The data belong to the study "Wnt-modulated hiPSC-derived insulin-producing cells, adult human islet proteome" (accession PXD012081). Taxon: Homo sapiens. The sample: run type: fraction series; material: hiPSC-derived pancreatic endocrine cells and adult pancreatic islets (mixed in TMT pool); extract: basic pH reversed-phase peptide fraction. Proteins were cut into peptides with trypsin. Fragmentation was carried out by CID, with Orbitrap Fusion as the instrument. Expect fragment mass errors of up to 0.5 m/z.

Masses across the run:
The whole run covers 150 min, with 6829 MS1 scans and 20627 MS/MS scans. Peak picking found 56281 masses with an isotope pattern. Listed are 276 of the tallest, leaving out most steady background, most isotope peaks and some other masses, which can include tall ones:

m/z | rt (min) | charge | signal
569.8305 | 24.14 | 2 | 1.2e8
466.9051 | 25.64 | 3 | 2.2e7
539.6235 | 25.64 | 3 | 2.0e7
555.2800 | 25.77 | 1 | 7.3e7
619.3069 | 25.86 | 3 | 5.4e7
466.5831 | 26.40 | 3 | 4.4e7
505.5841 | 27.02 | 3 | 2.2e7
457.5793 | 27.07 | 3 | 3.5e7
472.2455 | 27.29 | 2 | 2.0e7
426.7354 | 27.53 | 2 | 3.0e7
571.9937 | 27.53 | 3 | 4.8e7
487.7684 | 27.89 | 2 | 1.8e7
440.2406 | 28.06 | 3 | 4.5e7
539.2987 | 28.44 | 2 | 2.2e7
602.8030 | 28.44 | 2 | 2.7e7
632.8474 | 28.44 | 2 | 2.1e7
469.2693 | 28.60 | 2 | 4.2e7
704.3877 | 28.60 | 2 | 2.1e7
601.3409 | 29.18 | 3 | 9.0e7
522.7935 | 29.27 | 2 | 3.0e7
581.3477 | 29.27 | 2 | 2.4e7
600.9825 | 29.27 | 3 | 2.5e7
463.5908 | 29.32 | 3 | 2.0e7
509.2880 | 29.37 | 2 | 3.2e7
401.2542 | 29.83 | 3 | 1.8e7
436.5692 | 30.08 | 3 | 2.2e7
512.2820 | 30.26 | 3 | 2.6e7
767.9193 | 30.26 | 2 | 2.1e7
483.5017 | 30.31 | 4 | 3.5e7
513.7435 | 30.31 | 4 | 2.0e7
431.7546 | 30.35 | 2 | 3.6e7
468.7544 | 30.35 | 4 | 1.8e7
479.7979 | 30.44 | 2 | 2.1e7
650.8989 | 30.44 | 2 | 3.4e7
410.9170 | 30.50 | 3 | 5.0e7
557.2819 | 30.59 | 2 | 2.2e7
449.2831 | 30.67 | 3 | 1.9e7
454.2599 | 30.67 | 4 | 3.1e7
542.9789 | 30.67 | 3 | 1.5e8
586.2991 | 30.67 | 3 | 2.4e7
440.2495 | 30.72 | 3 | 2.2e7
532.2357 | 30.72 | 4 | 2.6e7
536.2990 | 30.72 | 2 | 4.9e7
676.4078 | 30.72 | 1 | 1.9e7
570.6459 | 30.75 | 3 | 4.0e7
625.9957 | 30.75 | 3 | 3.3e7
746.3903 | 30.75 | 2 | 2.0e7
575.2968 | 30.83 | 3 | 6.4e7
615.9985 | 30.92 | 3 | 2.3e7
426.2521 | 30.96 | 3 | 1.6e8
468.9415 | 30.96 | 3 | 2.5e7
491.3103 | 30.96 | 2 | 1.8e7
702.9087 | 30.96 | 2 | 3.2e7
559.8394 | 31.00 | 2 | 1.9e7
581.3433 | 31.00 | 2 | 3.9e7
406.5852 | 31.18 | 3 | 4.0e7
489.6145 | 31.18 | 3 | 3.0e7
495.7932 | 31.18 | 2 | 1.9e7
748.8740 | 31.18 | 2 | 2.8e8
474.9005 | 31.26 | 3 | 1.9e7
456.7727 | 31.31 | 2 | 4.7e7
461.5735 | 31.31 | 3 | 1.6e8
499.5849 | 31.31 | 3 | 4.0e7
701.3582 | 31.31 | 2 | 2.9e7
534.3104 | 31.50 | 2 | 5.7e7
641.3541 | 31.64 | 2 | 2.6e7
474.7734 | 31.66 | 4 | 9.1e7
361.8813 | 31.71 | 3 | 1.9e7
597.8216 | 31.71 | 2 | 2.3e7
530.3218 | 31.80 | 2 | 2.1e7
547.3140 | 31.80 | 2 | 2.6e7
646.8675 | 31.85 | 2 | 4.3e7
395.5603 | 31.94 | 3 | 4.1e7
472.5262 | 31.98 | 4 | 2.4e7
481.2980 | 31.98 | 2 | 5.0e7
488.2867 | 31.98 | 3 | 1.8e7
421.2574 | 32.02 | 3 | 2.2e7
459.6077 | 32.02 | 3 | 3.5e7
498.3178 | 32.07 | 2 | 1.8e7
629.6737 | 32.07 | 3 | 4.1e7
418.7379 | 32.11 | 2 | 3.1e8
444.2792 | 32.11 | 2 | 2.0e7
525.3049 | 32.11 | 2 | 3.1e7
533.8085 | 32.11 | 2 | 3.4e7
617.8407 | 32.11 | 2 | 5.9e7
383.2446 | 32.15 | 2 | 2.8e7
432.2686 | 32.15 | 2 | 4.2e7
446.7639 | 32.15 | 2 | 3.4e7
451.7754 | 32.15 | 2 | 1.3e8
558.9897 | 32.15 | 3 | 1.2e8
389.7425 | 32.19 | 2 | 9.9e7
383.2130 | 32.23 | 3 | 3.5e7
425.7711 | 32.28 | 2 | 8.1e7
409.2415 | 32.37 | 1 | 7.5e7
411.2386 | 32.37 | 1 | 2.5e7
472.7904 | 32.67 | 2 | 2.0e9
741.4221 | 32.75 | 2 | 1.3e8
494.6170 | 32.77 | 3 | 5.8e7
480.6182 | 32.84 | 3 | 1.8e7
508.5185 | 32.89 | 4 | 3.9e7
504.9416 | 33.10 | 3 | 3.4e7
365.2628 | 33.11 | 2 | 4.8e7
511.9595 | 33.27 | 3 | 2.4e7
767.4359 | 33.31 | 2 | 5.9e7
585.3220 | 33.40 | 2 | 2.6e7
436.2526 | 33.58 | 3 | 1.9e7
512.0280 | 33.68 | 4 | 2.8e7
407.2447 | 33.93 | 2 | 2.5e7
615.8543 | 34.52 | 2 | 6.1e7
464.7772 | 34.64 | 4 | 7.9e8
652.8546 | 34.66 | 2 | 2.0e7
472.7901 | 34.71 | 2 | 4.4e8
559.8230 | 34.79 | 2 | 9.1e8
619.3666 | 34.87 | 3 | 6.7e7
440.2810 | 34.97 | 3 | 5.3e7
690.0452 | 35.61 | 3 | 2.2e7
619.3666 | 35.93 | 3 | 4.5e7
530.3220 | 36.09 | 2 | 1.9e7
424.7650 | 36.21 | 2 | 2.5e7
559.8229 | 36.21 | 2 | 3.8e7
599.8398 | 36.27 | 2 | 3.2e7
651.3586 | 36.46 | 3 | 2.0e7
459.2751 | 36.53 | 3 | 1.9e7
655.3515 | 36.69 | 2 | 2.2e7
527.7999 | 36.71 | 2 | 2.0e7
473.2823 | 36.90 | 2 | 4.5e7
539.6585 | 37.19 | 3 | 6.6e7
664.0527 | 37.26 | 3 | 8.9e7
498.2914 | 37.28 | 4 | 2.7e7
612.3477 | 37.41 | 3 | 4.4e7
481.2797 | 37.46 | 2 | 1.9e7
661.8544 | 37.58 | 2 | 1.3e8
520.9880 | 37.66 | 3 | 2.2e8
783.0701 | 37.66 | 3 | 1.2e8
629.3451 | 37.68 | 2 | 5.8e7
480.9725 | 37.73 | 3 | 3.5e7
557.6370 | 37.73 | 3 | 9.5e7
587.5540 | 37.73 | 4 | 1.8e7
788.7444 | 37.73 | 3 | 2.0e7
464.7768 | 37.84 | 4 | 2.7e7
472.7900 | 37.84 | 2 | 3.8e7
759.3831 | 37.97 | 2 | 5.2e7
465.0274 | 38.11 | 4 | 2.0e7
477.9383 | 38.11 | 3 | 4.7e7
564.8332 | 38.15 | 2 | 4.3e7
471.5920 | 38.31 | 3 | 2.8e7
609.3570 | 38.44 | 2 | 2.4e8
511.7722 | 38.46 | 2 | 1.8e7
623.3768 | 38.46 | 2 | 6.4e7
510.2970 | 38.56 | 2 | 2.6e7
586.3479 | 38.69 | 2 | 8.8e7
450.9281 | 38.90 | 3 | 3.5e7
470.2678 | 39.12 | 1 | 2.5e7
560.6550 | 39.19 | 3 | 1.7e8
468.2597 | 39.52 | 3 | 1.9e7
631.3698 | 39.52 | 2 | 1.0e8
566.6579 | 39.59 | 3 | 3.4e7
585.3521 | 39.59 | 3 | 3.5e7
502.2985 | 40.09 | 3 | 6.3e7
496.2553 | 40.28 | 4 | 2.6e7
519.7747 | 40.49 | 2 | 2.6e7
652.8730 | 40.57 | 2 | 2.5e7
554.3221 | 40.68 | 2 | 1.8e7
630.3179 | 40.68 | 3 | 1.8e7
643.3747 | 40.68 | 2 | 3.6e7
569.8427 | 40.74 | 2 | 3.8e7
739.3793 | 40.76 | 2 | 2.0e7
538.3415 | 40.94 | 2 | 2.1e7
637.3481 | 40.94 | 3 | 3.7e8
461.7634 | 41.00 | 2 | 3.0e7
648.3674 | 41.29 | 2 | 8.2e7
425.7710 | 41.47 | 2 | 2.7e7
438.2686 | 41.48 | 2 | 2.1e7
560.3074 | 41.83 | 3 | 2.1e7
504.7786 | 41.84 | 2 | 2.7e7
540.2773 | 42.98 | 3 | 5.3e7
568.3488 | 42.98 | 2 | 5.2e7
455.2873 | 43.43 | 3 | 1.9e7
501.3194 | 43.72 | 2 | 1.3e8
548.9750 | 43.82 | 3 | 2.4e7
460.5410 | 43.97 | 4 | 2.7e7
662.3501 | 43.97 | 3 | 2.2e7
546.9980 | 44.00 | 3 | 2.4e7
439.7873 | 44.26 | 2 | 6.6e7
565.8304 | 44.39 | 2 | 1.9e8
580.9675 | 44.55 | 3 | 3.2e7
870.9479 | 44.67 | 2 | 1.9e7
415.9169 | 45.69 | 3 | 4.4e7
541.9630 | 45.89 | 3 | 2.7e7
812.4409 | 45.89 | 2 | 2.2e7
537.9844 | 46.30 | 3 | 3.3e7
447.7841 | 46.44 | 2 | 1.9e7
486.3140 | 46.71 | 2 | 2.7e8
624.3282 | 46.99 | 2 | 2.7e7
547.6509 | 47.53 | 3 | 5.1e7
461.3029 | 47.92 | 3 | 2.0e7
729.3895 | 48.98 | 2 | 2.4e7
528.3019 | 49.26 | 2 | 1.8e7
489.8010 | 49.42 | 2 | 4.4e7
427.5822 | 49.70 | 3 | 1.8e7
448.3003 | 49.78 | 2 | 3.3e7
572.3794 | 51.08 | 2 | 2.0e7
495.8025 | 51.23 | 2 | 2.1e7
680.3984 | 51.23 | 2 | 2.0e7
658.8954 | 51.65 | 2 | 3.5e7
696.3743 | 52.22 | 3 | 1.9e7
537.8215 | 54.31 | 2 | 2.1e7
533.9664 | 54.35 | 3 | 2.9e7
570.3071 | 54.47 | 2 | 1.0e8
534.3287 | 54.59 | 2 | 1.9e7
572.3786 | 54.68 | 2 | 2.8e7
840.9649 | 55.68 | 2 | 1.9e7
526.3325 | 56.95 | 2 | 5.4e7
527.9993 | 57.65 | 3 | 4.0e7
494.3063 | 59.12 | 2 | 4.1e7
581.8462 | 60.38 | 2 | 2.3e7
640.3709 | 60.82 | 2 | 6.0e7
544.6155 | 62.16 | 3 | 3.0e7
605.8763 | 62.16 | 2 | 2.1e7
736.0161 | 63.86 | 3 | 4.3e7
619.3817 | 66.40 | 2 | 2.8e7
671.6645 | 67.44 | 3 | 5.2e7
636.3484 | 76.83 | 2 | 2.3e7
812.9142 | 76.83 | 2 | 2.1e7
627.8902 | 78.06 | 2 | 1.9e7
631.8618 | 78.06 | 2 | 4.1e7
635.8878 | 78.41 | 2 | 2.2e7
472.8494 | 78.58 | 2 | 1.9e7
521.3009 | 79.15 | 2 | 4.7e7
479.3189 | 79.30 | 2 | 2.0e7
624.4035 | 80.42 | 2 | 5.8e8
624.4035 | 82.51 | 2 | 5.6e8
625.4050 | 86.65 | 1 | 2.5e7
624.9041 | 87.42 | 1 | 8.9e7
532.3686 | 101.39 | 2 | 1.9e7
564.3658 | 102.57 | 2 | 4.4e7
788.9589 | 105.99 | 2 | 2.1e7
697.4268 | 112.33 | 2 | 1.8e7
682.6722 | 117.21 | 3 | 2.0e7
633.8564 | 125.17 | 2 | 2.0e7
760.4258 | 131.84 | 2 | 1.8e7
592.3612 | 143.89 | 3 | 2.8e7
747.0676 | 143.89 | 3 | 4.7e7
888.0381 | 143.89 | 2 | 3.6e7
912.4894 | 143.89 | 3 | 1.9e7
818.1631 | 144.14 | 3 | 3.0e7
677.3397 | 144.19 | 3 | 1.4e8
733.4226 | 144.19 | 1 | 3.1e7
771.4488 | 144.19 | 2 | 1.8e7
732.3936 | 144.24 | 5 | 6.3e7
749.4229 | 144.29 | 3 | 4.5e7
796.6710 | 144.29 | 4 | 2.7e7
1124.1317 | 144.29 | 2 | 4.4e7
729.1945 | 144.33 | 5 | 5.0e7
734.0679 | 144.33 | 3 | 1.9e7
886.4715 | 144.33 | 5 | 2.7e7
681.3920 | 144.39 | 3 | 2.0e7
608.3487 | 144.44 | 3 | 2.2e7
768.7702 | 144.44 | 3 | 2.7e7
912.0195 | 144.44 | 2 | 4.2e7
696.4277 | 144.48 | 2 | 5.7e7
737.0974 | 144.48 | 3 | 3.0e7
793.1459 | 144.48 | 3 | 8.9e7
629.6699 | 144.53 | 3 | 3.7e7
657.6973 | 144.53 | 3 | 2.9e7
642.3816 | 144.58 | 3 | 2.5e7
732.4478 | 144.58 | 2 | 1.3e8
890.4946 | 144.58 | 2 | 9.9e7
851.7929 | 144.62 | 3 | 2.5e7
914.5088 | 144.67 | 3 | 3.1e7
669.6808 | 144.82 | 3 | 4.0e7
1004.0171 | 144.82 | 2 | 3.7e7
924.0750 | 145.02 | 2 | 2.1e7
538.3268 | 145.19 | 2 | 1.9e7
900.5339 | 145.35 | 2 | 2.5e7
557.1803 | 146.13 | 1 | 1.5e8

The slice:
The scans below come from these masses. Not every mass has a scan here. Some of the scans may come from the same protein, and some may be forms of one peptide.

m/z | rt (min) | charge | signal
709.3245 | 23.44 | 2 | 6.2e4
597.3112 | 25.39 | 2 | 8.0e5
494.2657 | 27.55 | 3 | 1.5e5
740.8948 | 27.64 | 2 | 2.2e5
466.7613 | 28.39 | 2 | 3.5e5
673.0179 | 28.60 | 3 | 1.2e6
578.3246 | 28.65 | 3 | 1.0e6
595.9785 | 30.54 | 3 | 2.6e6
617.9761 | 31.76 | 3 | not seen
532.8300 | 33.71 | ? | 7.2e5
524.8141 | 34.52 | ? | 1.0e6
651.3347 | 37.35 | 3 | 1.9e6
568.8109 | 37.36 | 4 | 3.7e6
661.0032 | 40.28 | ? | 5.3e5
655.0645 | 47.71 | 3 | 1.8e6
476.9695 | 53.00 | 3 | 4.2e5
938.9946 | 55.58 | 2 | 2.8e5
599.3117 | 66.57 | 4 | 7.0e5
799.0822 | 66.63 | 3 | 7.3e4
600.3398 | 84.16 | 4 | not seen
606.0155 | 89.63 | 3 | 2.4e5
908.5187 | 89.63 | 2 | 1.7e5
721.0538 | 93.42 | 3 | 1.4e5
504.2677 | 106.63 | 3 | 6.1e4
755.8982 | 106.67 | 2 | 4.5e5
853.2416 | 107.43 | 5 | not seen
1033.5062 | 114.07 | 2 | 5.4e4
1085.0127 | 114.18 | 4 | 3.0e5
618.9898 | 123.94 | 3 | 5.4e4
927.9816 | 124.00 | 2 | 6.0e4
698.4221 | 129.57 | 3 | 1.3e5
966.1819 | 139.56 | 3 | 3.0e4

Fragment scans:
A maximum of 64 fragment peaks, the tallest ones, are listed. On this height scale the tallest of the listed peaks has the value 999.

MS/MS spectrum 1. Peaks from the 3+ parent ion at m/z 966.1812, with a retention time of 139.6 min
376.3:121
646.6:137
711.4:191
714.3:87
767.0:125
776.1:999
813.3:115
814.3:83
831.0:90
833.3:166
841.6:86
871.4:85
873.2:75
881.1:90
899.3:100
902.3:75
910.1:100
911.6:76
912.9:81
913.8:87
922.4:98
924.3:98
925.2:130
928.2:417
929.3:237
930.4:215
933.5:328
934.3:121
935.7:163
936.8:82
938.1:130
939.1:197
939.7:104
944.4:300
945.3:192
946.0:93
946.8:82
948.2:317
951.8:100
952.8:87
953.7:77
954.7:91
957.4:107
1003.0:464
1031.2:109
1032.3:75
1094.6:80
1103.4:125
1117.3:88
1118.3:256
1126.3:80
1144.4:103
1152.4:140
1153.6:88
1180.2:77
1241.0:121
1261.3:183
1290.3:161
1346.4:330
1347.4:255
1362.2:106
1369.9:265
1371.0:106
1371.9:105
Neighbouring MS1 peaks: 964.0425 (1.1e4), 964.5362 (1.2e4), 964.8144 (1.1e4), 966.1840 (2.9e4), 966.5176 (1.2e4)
Marked peaks:
376.3 y1 +K[TMT6plex]
711.4 y10 2+
776.1 y11 2+ +E
833.3 y12 2+ +N[Deamidated]
933.5 y14 2+ +LS
1126.3 y18 2+
902.3 b7
1346.4 b11
881.1 b14 2+ +EER
938.1 b15 2+ +N
1094.6 b18 2+ +LLS
1261.3 b21 2+ +VAY
1144.4 b19 2+ or b9
1347.4 b11 isotope
Match: [TMT6plex]-SVTEQGAELSN[Deamidated]EERNLLSVAYK[TMT6plex] [0.95]
Source protein: 14-3-3 protein zeta/delta (YWHAZ, P63104)

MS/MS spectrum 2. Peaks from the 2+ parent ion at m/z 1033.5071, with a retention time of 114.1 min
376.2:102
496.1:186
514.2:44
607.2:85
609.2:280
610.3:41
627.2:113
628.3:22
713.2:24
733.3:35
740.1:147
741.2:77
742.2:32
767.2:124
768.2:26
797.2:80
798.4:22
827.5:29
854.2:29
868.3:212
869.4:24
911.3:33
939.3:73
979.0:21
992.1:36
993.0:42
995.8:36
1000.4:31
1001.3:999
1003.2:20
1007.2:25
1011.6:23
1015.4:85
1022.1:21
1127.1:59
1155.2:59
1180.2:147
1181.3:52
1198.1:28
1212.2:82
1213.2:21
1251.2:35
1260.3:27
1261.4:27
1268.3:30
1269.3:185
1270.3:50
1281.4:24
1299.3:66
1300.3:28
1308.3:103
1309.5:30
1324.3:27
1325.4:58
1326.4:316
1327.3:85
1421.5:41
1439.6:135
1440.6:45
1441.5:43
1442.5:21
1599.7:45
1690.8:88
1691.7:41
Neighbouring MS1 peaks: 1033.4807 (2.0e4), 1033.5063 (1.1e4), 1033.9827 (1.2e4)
Marked peaks: none
Match: none found

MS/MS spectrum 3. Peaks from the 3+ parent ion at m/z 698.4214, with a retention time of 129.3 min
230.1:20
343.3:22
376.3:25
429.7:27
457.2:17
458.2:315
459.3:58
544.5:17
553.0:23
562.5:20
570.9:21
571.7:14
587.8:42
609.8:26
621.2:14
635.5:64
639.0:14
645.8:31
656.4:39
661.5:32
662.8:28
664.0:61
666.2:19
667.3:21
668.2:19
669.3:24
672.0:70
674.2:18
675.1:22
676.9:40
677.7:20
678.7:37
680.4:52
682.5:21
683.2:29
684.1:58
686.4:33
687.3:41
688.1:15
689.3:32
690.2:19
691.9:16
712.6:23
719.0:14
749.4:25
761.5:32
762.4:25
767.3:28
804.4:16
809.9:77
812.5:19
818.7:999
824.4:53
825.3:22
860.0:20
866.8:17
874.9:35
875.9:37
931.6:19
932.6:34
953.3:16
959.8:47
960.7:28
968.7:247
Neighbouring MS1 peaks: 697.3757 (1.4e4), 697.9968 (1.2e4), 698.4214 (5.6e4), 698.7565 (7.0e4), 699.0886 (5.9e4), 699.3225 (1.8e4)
Marked peaks:
824.4 y8
343.3 b1 +[TMT6plex]-L
669.3 b4 +DPN
635.5 b7 2+ +NK[TMT6plex]E
458.2 y4 or b2
818.7 y13 2+ or b11 2+
825.3 y8 isotope
Match: [TMT6plex]-LDPNNK[TMT6plex]EGPVLILGR [0.99]
Source protein: Peptidyl-glycine alpha-amidating monooxygenase (PAM, P19021)

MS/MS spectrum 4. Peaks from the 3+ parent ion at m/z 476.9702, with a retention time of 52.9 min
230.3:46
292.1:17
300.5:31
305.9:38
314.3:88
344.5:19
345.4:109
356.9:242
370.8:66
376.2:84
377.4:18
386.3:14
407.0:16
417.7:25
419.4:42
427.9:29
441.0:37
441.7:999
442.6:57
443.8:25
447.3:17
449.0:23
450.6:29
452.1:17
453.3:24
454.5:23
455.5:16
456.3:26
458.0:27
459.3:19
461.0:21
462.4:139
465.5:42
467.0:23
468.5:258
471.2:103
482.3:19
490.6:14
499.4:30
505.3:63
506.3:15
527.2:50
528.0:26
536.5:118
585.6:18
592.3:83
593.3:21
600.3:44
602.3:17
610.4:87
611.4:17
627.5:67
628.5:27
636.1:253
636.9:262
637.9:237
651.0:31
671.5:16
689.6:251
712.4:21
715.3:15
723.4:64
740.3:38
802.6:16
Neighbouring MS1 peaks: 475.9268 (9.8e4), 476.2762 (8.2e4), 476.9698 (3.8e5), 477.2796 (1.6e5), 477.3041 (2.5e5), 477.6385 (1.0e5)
Marked peaks:
376.2 y1 +K[TMT6plex]
505.3 y2 +E
592.3 y3 +S
689.6 y4 +P
345.4 y4 2+
499.4 b2 +[TMT6plex]-RI
627.5 b3 +Q
314.3 b3 2+
370.8 b4 2+ +L
419.4 b5 2+ +P
610.4 b3-NH3
377.4 y1 isotope
506.3 y2 isotope
593.3 y3 isotope
611.4 b3-NH3 isotope
628.5 b3 isotope
Match: [TMT6plex]-RIQLPSEK[TMT6plex] [0.99]
Source protein: Gamma-aminobutyric acid receptor-associated protein-like 2 (GABARAPL2, P60520)

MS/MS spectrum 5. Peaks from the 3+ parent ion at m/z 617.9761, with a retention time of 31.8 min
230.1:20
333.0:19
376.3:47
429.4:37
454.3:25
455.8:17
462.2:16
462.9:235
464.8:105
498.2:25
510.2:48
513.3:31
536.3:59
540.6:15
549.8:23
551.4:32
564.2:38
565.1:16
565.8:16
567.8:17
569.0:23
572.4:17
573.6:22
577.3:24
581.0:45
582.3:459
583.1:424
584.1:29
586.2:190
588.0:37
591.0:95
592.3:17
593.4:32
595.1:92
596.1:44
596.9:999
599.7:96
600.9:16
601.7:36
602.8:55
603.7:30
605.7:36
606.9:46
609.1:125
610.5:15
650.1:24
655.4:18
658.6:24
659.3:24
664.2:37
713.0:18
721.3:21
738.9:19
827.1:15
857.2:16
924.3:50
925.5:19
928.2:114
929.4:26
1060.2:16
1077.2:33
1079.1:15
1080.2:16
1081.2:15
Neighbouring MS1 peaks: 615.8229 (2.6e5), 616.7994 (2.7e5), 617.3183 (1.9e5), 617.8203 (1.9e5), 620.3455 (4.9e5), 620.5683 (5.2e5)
Marked peaks:
376.3 y1 +K[TMT6plex]
536.3 y2 +C[Carbamidomethyl]
664.2 y3 +Q
924.3 y5 +PY
462.9 y5 2+
429.4 b5 2+
928.2 b6 +A
464.8 b6 2+
513.3 b7 2+ +P
595.1 b8 2+ +Y
586.2 b8-H2O 2+ or b8-NH3 2+
929.4 b6 isotope
Match: [TMT6plex]-MHTEEAPYQC[Carbamidomethyl]K[TMT6plex] [0.99]
Source protein: Zinc finger and SCAN domain-containing protein 21 (ZSCAN21, Q9Y5A6)

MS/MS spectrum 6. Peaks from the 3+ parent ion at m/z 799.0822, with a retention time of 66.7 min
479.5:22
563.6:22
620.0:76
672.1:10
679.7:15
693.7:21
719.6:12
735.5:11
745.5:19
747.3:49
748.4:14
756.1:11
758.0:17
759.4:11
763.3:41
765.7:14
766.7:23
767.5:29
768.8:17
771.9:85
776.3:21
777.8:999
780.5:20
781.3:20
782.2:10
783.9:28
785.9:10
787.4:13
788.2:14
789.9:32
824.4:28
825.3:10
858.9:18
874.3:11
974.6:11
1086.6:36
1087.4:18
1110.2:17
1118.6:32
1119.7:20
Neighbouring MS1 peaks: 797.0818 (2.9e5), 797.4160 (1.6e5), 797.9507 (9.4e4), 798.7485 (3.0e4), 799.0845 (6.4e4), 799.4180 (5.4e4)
Marked peaks:
747.3 y6
479.5 b5 2+
563.6 b7 2+ +PA
620.0 b8 2+ +I
693.7 b9 2+ +F
824.4 b11 2+ +M[Oxidation]D
748.4 y6 isotope
Match: [TMT6plex]-AGQNK[TMT6plex]PAIFM[Oxidation]DC[Carbamidomethyl]GFHAR via the M+1 peak [0.40]
Source protein: Carboxypeptidase B (CPB1, P15086), if the peptide is right

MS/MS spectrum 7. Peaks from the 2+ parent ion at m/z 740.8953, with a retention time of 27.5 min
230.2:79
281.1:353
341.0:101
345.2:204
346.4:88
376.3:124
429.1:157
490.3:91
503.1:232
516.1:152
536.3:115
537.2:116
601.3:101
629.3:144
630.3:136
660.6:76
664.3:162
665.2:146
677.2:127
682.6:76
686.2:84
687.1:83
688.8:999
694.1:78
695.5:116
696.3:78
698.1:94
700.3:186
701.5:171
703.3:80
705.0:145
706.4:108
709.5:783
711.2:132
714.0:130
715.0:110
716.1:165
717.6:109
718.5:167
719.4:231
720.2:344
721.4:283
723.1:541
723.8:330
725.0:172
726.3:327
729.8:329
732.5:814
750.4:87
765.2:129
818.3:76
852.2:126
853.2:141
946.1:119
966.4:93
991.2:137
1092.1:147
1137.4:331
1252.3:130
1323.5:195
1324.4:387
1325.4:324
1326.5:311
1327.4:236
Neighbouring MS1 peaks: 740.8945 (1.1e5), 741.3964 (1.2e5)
Marked peaks:
376.3 y1 +K[TMT6plex]
536.3 y2 +C[Carbamidomethyl]
664.3 y3 +Q
765.2 y4 +T
852.2 y5 +S
345.2 b1 +[TMT6plex]-D
516.1 b4 +GGG
629.3 b5 +L
Match: [TMT6plex]-DGGGLSTQC[Carbamidomethyl]K[TMT6plex] [0.90]
Source protein: Protocadherin gamma-B6 (PCDHGB6, Q9Y5F9)

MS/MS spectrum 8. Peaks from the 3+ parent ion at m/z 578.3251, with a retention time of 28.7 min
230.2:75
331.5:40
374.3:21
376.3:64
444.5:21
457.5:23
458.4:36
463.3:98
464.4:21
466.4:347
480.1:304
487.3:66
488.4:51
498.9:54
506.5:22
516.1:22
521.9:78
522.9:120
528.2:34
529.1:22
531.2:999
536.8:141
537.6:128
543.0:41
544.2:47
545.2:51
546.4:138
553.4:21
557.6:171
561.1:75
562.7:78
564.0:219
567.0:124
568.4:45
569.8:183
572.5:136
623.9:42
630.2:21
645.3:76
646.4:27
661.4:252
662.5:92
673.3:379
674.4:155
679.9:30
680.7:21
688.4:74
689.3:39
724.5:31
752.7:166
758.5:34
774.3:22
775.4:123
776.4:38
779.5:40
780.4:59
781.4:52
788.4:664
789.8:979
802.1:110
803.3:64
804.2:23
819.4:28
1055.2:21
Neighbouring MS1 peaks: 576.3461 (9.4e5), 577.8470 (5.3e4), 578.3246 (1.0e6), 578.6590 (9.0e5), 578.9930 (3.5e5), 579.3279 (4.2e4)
Marked peaks:
376.3 y1 +K[TMT6plex]
463.3 y2 +S
661.4 y4 +PT
775.4 y5 +N
466.4 y6 2+ +R
531.2 y7 2+ +E
623.9 y9 2+ +GE
487.3 b3 +[TMT6plex]-GSL
544.2 b4 +G
673.3 b5 +E
480.1 b7 2+ +ER
536.8 b8 2+ +N
572.5 prec-H2O 3+
464.4 y2 isotope
662.5 y4 isotope
674.4 b5 isotope
776.4 y5 isotope
Match: [TMT6plex]-GSLGEERNPTSK[TMT6plex] [0.99]
Source protein: Protein polybromo-1 (PBRM1, Q86U86)

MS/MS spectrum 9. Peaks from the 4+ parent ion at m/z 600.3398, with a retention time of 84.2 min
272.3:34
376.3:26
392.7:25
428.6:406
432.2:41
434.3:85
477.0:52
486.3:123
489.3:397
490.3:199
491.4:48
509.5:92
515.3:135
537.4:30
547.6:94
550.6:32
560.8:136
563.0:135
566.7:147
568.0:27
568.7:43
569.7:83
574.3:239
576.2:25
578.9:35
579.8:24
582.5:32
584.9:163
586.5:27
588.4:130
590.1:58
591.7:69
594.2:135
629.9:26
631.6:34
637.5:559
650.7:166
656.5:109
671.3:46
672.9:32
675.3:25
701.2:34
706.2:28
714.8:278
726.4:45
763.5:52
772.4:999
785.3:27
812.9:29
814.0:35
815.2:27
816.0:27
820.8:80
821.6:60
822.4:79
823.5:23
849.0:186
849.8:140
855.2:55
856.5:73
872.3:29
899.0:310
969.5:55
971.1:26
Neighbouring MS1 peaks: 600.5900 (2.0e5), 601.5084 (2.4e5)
Marked peaks:
272.3 y2 +PR
432.2 y3 +C[Carbamidomethyl]
489.3 y4 +G
428.6 y8 2+
594.2 b7 2+
650.7 b8 2+ +L
714.8 b9 2+ +Q
772.4 b10 2+ +D
656.5 a2
Match: [TMT6plex]-K[TMT6plex]PVSTTNLQDPGVLGC[Carbamidomethyl]PR via the M+1 peak [0.95]
Source protein: Nuclear pore complex protein Nup205 (NUP205, Q92621)

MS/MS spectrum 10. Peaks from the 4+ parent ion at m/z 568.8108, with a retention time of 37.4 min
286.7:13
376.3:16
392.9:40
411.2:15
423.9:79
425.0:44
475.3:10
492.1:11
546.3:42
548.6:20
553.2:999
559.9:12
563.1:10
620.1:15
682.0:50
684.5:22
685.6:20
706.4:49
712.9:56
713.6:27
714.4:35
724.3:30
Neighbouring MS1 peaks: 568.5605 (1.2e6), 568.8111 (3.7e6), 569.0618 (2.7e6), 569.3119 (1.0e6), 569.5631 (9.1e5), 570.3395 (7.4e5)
Marked peaks:
423.9 y3 2+ +IK[TMT6plex]K[TMT6plex]
684.5 y7 2+
712.9 y8 2+ +G
Match: [TMT6plex]-M[Oxidation]RAEDGENYDIK[TMT6plex]K[TMT6plex] [0.90]
Source protein: Tubulin-specific chaperone A (TBCA, O75347)

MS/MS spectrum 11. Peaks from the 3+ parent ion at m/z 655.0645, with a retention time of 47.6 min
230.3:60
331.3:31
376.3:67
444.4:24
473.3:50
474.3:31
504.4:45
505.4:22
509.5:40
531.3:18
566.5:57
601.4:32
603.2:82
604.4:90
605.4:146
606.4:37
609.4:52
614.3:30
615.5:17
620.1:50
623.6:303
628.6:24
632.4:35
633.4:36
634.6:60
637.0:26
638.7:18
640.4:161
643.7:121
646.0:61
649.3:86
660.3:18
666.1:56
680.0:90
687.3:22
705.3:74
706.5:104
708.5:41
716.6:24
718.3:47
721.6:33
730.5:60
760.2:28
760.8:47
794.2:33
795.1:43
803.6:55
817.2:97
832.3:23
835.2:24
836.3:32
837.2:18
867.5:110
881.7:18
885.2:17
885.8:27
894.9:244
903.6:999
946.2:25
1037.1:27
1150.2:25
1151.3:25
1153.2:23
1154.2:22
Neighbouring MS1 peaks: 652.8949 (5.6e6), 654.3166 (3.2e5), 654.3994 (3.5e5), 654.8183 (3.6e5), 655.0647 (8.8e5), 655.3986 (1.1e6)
Marked peaks:
376.3 y1 +K[TMT6plex]
504.4 y2 +Q
605.4 y3 +T
718.3 y4 +I
817.2 y10 2+
331.3 b1 +[TMT6plex]-T
444.4 b2 +L
531.3 b3 +S
660.3 b4 +E
509.5 b5 2+ +K[TMT6plex]
566.5 b6 2+ +N
623.6 b7 2+ +N
680.0 b8 2+ +I
730.5 b9 2+ +T
643.7 y7-H2O 2+
649.3 prec-H2O 3+
606.4 y3 isotope
Match: [TMT6plex]-TLSEK[TMT6plex]NNITQK[TMT6plex] [0.99]
Source protein: DNA-dependent protein kinase catalytic subunit (PRKDC, P78527)

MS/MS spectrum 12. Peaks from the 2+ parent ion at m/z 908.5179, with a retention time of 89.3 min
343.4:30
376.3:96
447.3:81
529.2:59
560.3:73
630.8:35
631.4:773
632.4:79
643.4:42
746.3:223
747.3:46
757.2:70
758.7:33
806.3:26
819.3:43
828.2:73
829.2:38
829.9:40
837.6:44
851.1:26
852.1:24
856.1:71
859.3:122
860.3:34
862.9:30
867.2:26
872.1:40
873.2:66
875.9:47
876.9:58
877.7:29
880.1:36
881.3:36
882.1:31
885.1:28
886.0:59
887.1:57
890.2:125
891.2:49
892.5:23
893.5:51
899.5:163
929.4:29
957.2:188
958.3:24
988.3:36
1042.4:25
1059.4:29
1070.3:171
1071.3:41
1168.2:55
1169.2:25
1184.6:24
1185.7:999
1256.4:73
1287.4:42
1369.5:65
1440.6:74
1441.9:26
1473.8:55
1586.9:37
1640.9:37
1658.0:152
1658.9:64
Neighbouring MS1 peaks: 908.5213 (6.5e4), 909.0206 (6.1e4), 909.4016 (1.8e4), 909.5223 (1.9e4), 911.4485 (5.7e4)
Marked peaks:
376.3 y1 +K[TMT6plex]
447.3 y2 +A
560.3 y3 +L
631.4 y4 +A
746.3 y5 +N[Deamidated]
859.3 y6 +L
1059.4 y8 +AE
1473.8 y12
529.2 b3 +[TMT6plex]-LGE
643.4 b4 +N
757.2 b5 +N
828.2 b6 +A
957.2 b7 +E
1070.3 b8 +L
1185.7 b9 +N[Deamidated]
1256.4 b10 +A
1369.5 b11 +L
1440.6 b12 +A
929.4 a7
899.5 prec-H2O 2+
632.4 y4 isotope
747.3 y5 isotope
829.2 b6 isotope
860.3 y6 isotope
958.3 b7 isotope
1071.3 b8 isotope
Match: [TMT6plex]-LGENNAELN[Deamidated]ALAK[TMT6plex] [0.98]
Source protein: Carboxypeptidase B (CPB1, P15086)

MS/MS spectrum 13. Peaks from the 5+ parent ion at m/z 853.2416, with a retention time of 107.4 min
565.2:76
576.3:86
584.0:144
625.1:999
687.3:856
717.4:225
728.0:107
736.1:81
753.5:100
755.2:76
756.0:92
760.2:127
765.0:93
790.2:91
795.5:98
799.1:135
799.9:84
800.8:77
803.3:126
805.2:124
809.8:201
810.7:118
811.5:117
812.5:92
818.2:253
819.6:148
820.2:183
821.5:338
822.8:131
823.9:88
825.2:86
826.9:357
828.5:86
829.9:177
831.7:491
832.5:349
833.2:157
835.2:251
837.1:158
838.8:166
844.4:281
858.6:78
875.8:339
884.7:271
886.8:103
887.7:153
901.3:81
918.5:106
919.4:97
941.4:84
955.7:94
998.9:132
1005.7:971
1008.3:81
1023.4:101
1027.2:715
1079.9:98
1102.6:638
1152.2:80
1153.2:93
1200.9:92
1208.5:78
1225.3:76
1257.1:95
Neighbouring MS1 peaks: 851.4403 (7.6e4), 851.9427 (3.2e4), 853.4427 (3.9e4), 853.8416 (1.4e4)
Marked peaks:
717.4 y9
755.2 y16 2+
820.2 y17 2+ +E
884.7 y18 2+ +E
1102.6 y22 2+
1208.5 y24 2+ +PD
1257.1 y25 2+ +P
1005.7 y28 3+ +SK[TMT6plex]G
625.1 b10 2+
875.8 b13 2+ or b21 3+
Match: [TMT6plex]-NRPPLPAGTN[Deamidated]SK[TMT6plex]GPPDFSSDEEREPTPVLGSGAAAAGR [0.25] / [TMT6plex]-N[Deamidated]RPPLPAGTNSK[TMT6plex]GPPDFSSDEEREPTPVLGSGAAAAGR [0.20]
The fragments leave the site open.
Source protein: Lamina-associated polypeptide 2, isoform alpha (TMPO, P42166), if the peptide is right

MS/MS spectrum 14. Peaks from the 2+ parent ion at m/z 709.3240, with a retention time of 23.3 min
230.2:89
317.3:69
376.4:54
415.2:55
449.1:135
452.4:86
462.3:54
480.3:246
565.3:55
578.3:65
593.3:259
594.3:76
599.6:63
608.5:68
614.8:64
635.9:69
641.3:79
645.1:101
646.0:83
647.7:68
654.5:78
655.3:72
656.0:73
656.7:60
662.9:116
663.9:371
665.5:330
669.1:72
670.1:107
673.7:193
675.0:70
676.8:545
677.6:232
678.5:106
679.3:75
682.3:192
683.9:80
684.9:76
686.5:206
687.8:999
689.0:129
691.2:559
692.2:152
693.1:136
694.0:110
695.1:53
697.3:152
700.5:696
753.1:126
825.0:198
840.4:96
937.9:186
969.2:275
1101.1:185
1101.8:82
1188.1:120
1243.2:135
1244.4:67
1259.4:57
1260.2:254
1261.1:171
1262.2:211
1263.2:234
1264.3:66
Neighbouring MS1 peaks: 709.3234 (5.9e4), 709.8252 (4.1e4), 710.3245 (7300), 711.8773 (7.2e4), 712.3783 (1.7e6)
Marked peaks:
449.1 y3 +C[Carbamidomethyl]NR
825.0 y6 +C[Carbamidomethyl]SE
937.9 y7 +I
1101.1 y8 +Y
480.3 b2 +[TMT6plex]-SY
593.3 b3 +I
753.1 b4 +C[Carbamidomethyl]
840.4 b5 +S
969.2 b6 +E
1243.2 b8 +C[Carbamidomethyl]N
565.3 a3
700.5 prec-H2O 2+
594.3 b3 isotope
1244.4 b8 isotope
Match: [TMT6plex]-SYIC[Carbamidomethyl]SEC[Carbamidomethyl]NR [0.99]
Source protein: Zinc finger and BTB domain-containing protein 16 (ZBTB16, Q05516)

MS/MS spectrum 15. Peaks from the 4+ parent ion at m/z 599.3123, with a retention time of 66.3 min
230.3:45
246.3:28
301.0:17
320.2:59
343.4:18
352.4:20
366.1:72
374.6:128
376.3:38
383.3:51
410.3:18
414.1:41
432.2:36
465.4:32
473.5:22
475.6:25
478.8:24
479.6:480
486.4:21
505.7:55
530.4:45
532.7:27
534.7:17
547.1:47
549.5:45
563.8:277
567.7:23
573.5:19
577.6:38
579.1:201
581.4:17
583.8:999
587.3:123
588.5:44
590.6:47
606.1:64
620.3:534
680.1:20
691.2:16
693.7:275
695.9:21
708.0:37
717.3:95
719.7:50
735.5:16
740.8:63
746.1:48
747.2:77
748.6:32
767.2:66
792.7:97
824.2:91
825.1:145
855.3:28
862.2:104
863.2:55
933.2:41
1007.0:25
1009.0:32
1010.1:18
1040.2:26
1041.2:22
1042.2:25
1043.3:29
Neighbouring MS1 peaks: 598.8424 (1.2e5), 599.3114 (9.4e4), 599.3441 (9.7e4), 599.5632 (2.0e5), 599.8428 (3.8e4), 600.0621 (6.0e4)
Marked peaks:
246.3 y2 +AR
383.3 y3 +H
530.4 y4 +F
587.3 y5 +G
747.2 y6 +C[Carbamidomethyl]
374.6 y6 2+
862.2 y7 +D
579.1 y9 2+ +FM[Oxidation]
486.4 b3 +[TMT6plex]-AGQ
479.6 b5 2+ +NK[TMT6plex]
563.8 b7 2+ +PA
620.3 b8 2+ +I
693.7 b9 2+ +F
824.2 b11 2+ +M[Oxidation]D
717.3 b15 3+
588.5 y5 isotope
863.2 y7 isotope
Match: [TMT6plex]-AGQNK[TMT6plex]PAIFM[Oxidation]DC[Carbamidomethyl]GFHAR [0.99]
Source protein: Carboxypeptidase B (CPB1, P15086)

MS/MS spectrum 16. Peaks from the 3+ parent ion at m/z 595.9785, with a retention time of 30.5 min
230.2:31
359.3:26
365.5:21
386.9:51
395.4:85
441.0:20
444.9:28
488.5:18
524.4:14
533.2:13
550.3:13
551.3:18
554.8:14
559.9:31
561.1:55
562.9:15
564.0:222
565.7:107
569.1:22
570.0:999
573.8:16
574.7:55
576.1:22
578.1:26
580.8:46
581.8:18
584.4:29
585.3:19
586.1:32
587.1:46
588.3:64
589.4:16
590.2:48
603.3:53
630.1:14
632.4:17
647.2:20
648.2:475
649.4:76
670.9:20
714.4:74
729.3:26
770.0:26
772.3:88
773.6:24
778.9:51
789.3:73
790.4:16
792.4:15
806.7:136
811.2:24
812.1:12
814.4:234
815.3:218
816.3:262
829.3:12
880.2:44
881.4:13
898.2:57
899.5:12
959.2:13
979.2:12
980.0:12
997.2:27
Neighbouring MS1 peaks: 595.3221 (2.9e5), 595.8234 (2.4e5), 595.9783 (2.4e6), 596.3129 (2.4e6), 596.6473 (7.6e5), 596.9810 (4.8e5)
Marked peaks:
789.3 y4
395.4 y4 2+
444.9 y5 2+ +V
570.0 y7 2+ +YS
670.9 y9 2+ +SD
714.4 y10 2+ +S
359.3 b1 +[TMT6plex]-E
648.2 b4 +SSD
811.2 b5 +Y
898.2 b6 +S
806.7 b10 2+
772.3 y4-NH3
649.4 b4 isotope
790.4 y4 isotope
812.1 b5 isotope
Match: [TMT6plex]-ESSDYSVPC[Carbamidomethyl]K[TMT6plex]R [0.99]
Source protein: Serine-protein kinase ATM (ATM, Q13315)

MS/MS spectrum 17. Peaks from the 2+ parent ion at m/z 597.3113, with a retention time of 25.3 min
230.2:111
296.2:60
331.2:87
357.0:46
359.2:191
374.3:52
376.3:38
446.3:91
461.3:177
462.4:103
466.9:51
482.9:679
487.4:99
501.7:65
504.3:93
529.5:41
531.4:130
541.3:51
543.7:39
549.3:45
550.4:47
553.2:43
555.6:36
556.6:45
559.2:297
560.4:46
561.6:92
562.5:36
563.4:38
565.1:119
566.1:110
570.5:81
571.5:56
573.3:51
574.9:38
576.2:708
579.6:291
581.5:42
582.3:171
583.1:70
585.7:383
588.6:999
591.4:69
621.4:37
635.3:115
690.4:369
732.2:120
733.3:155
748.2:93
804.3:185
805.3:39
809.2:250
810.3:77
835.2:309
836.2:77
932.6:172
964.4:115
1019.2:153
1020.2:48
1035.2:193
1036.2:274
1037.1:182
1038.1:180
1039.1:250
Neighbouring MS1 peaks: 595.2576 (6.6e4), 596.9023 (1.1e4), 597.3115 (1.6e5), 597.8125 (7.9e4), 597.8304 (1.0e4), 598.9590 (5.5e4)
Marked peaks:
504.3 y4
635.3 y5 +M
748.2 y6 +L
835.2 y7 +S
359.2 b1 +[TMT6plex]-E
446.3 b2 +S
559.2 b3 +L
690.4 b4 +M
804.3 b5 +N
932.6 b6 +Q
541.3 b3-H2O
331.2 a1
531.4 a3
588.6 prec-H2O 2+
560.4 b3 isotope
805.3 b5 isotope
836.2 y7 isotope
Match: [TMT6plex]-ESLMNQSR [0.99]
Source protein: COMM domain-containing protein 1 (COMMD1, Q8N668)

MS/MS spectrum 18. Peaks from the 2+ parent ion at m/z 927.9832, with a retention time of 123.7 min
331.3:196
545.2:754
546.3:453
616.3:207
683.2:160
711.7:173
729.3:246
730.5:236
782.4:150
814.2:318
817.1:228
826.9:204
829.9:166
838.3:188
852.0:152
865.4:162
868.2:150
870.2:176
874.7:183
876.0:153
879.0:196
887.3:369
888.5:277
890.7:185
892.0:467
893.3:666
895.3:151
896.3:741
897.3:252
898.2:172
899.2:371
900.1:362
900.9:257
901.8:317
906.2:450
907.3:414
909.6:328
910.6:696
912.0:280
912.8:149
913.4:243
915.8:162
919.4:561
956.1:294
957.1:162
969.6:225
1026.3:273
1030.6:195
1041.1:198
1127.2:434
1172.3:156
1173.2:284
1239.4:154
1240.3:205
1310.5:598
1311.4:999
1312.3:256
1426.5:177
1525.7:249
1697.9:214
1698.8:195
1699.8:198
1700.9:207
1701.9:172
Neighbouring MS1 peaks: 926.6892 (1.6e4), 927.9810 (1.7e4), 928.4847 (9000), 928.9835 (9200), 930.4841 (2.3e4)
Marked peaks:
683.2 y6
782.4 y7 +V
1239.4 y11
1310.5 y12 +A
331.3 b1 +[TMT6plex]-T
545.2 b3 +VD
616.3 b4 +A
729.3 b5 +L
887.3 b7 +TG
Match: [TMT6plex]-TVDALTGWVGSSNYR [0.98]
Source protein: Isoform 3 of CLIP-associating protein 2 (CLASP2, O75122-3)

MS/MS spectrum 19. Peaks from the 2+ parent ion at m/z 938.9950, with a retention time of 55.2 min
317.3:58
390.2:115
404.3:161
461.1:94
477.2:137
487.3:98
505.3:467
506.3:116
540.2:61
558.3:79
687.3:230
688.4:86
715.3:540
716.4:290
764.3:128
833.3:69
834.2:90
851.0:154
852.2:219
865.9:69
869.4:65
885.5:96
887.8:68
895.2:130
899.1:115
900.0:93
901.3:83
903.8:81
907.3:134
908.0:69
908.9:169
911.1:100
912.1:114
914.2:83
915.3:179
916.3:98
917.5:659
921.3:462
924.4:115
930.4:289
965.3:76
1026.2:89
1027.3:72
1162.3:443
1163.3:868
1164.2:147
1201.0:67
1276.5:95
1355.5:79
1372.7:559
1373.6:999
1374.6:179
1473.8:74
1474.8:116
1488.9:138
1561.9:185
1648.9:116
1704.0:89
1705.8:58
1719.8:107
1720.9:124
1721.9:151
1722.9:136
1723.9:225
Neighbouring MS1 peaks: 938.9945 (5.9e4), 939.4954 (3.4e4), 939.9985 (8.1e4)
Marked peaks:
390.2 y3 +NTR
764.3 y7
1162.3 y11
1372.7 y13 +PL
1473.8 y14 +T
317.3 b1 +[TMT6plex]-S
404.3 b2 +S
505.3 b3 +T
715.3 b5 +PL
833.3 y8-H2O
834.2 y8-NH3
1355.5 y13-NH3
487.3 b3-H2O
477.2 a3
687.3 a5
885.5 a7
506.3 b3 isotope
716.4 b5 isotope
Match: [TMT6plex]-SSTPLPTISSSAENTR [0.99]
Source protein: Lamina-associated polypeptide 2, isoform alpha (TMPO, P42166)

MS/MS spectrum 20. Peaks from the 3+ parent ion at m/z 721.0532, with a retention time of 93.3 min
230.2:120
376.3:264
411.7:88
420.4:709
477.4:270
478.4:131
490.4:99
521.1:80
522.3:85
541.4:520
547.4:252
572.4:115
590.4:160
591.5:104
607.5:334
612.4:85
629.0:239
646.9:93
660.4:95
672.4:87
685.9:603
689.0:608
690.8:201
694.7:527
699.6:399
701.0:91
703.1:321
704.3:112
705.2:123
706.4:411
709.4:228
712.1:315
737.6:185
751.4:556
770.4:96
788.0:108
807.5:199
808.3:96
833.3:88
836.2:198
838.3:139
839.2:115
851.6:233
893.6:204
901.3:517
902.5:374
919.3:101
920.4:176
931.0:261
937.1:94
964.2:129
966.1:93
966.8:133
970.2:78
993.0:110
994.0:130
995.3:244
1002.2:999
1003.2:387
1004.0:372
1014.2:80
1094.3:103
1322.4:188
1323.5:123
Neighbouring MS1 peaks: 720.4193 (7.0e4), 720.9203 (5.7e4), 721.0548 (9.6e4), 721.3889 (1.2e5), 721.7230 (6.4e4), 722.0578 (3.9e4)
Marked peaks:
376.3 y1 +K[TMT6plex]
420.4 y4 2+ +C[Carbamidomethyl]FR
612.4 y8 2+
737.6 y10 2+ +YS
788.0 y11 2+ +T
902.5 y13 2+ +QT
931.0 y14 2+ +G
851.6 b6
660.4 a5
893.6 b14 2+ or y13-H2O 2+
Match: [TMT6plex]-AGQTTYSGVIDC[Carbamidomethyl]FRK[TMT6plex] [0.99]
Source protein: Electrogenic aspartate/glutamate antiporter SLC25A12, mitochondrial (SLC25A12, O75746) (or a close relative)

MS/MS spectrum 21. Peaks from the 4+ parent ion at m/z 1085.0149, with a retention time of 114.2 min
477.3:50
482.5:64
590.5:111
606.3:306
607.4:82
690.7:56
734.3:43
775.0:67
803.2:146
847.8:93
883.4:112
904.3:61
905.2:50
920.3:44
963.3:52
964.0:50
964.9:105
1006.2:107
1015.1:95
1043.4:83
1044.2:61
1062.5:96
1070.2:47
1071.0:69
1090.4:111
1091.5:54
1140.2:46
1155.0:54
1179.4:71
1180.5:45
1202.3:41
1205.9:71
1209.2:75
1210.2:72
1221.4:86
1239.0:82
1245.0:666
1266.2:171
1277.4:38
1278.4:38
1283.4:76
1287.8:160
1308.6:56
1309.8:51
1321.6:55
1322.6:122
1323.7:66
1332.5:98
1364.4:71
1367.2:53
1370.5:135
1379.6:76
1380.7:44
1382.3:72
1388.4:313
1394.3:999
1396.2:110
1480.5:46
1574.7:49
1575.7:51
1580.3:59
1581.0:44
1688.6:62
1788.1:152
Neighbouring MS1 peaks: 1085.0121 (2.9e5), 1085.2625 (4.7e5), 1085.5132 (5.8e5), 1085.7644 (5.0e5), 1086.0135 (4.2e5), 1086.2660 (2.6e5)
Marked peaks:
477.3 y2 +TK[TMT6plex]
482.5 y4 2+ +K[TMT6plex]E
590.5 y6 2+ +SE
1308.6 y7 +E
803.2 y11 2+
883.4 y12 2+ +C[Carbamidomethyl]
964.9 y13 2+ +Y
1015.1 y14 2+ +T
1043.4 y24 3+
734.3 b5
1379.6 b10
847.8 b13 2+ +ASR
904.3 b14 2+ +N
1090.4 b17 2+ +PC[Carbamidomethyl]D
1155.0 b18 2+ +E
1367.2 b21 2+ +TYC[Carbamidomethyl]
1287.8 b30 3+
1062.5 b7-H2O
606.3 y3 or b3
1245.0 y29 3+ or b29 3+
1322.6 b9 or y19 2+
1380.7 b10 isotope
Match: [TMT6plex]-NFDAGWC[Carbamidomethyl]EIGASRNPC[Carbamidomethyl]DETYC[Carbamidomethyl]GPAAESEK[TMT6plex]ETK[TMT6plex] [0.99]
Source protein: Carboxypeptidase B (CPB1, P15086)

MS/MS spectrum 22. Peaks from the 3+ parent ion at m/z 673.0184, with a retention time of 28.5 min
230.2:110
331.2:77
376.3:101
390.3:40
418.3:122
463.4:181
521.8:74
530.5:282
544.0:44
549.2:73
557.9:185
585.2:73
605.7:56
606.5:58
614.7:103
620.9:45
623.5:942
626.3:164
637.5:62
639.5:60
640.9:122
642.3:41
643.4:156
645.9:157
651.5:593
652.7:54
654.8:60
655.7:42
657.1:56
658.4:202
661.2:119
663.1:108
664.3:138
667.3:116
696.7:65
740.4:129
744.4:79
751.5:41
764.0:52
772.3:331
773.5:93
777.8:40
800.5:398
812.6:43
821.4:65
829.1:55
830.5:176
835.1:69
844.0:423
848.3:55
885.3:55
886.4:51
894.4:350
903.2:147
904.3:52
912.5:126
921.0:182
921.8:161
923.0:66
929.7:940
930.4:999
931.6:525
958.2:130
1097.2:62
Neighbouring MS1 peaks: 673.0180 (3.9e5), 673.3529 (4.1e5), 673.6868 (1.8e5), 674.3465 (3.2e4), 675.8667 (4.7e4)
Marked peaks:
376.3 y1 +K[TMT6plex]
463.4 y2 +S
626.3 y3 +Y
740.4 y4 +N
903.2 y5 +Y
530.5 y6 2+ +R
623.5 y8 2+ +GE
800.5 y11 2+ +PQE
844.0 y12 2+ +S
331.2 b1 +[TMT6plex]-T
418.3 b2 +S
643.4 b4 +PQ
772.3 b5 +E
958.2 b7 +GE
557.9 b8 2+ +R
639.5 b9 2+ +Y
777.8 b11 2+ +NY
821.4 b12 2+ +S
390.3 a2
667.3 prec-H2O 3+
773.5 b5 isotope
904.3 y5 isotope
Match: [TMT6plex]-TSPQEGERYNYSK[TMT6plex] [0.99]
Source protein: DNA-dependent protein kinase catalytic subunit (PRKDC, P78527)

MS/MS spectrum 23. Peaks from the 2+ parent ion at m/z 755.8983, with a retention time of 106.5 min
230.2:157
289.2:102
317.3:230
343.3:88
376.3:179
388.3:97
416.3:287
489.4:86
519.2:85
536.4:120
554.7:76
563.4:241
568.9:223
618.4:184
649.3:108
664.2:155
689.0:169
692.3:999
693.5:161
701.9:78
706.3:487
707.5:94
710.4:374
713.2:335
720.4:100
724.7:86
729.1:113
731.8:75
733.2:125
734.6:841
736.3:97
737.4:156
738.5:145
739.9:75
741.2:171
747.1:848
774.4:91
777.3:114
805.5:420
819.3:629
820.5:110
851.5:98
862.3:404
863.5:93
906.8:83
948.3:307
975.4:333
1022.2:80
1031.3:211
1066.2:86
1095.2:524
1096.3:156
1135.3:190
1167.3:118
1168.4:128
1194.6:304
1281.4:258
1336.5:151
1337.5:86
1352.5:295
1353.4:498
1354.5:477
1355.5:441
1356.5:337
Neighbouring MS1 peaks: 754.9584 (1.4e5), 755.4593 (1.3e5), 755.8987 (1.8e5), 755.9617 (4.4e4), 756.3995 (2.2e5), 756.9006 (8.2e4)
Marked peaks:
376.3 y3 +SNR
536.4 y4 +C[Carbamidomethyl]
649.3 y5 +L
706.3 y6 +G
819.3 y7 +I
948.3 y8 +E
1095.2 y9 +F
1194.6 y10 +V
317.3 b1 +[TMT6plex]-S
416.3 b2 +V
563.4 b3 +F
692.3 b4 +E
805.5 b5 +I
862.3 b6 +G
975.4 b7 +L
1336.5 b10 +C[Carbamidomethyl]SN
519.2 y4-NH3
388.3 a2
664.2 a4
289.2 y2 or a1
747.1 prec-H2O 2+
693.5 b4 isotope
1096.3 y9 isotope
1337.5 b10 isotope
Match: [TMT6plex]-SVFEIGLC[Carbamidomethyl]SNR [0.99]
Source protein: Calcium-transporting ATPase type 2C member 1 (ATP2C1, P98194)

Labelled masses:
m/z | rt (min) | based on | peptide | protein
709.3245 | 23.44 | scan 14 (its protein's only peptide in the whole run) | [TMT6plex]-SYIC[Carbamidomethyl]SEC[Carbamidomethyl]NR | ZBTB16 (rests on one peptide)
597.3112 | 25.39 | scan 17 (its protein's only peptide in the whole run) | [TMT6plex]-ESLMNQSR | COMMD1 (rests on one peptide)
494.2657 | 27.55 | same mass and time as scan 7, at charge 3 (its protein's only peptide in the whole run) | [TMT6plex]-DGGGLSTQC[Carbamidomethyl]K[TMT6plex] | PCDHGB6 (rests on one peptide)
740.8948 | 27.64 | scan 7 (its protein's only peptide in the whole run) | [TMT6plex]-DGGGLSTQC[Carbamidomethyl]K[TMT6plex] | PCDHGB6 (rests on one peptide)
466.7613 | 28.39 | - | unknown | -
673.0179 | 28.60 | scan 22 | [TMT6plex]-TSPQEGERYNYSK[TMT6plex] | PRKDC
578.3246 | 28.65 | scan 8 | [TMT6plex]-GSLGEERNPTSK[TMT6plex] | PBRM1
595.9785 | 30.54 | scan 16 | [TMT6plex]-ESSDYSVPC[Carbamidomethyl]K[TMT6plex]R | ATM
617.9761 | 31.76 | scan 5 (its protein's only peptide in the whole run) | [TMT6plex]-MHTEEAPYQC[Carbamidomethyl]K[TMT6plex] | ZSCAN21 (rests on one peptide)
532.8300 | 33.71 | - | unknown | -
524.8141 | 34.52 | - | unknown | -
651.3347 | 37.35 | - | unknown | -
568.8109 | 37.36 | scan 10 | [TMT6plex]-M[Oxidation]RAEDGENYDIK[TMT6plex]K[TMT6plex] | TBCA
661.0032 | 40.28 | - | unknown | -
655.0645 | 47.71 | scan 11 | [TMT6plex]-TLSEK[TMT6plex]NNITQK[TMT6plex] | PRKDC
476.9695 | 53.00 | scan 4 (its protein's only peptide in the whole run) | [TMT6plex]-RIQLPSEK[TMT6plex] | GABARAPL2 (rests on one peptide)
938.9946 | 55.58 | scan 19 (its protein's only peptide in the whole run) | [TMT6plex]-SSTPLPTISSSAENTR | TMPO (rests on one peptide)
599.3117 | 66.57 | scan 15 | [TMT6plex]-AGQNK[TMT6plex]PAIFM[Oxidation]DC[Carbamidomethyl]GFHAR | CPB1
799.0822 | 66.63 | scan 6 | [TMT6plex]-AGQNK[TMT6plex]PAIFM[Oxidation]DC[Carbamidomethyl]GFHAR via the M+1 peak (only a guess) | CPB1, if the peptide is right
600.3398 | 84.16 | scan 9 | [TMT6plex]-K[TMT6plex]PVSTTNLQDPGVLGC[Carbamidomethyl]PR via the M+1 peak | NUP205
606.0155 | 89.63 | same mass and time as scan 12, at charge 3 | [TMT6plex]-LGENNAELN[Deamidated]ALAK[TMT6plex] | CPB1
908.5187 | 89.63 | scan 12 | [TMT6plex]-LGENNAELN[Deamidated]ALAK[TMT6plex] | CPB1
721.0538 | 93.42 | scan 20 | [TMT6plex]-AGQTTYSGVIDC[Carbamidomethyl]FRK[TMT6plex] | SLC25A12 (or a close relative)
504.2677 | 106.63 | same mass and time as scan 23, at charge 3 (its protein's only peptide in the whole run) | [TMT6plex]-SVFEIGLC[Carbamidomethyl]SNR | ATP2C1 (rests on one peptide)
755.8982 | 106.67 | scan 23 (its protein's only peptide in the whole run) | [TMT6plex]-SVFEIGLC[Carbamidomethyl]SNR | ATP2C1 (rests on one peptide)
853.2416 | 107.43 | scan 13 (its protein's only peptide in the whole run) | [TMT6plex]-NRPPLPAGTN[Deamidated]SK[TMT6plex]GPPDFSSDEEREPTPVLGSGAAAAGR (only a guess) | TMPO, if the peptide is right (rests on one peptide)
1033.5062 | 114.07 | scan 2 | unknown | -
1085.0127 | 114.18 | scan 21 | [TMT6plex]-NFDAGWC[Carbamidomethyl]EIGASRNPC[Carbamidomethyl]DETYC[Carbamidomethyl]GPAAESEK[TMT6plex]ETK[TMT6plex] | CPB1
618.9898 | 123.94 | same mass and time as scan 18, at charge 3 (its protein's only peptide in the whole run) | [TMT6plex]-TVDALTGWVGSSNYR | CLASP2 (rests on one peptide)
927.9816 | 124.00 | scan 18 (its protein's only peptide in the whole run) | [TMT6plex]-TVDALTGWVGSSNYR | CLASP2 (rests on one peptide)
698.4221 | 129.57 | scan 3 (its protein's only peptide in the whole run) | [TMT6plex]-LDPNNK[TMT6plex]EGPVLILGR | PAM (rests on one peptide)
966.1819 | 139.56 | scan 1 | [TMT6plex]-SVTEQGAELSN[Deamidated]EERNLLSVAYK[TMT6plex] | YWHAZ

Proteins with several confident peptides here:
- Scans 11 and 22: 2 peptides of DNA-dependent protein kinase catalytic subunit (PRKDC, P78527). These scans cover residues 1322-1334 and 2825-2835 of its 4128 residues.
- Scans 12, 15 and 21: 3 peptides of Carboxypeptidase B (CPB1, P15086). These scans cover residues 162-178, 253-284 and 320-332 of its 417 residues. Scan 6 may belong here too.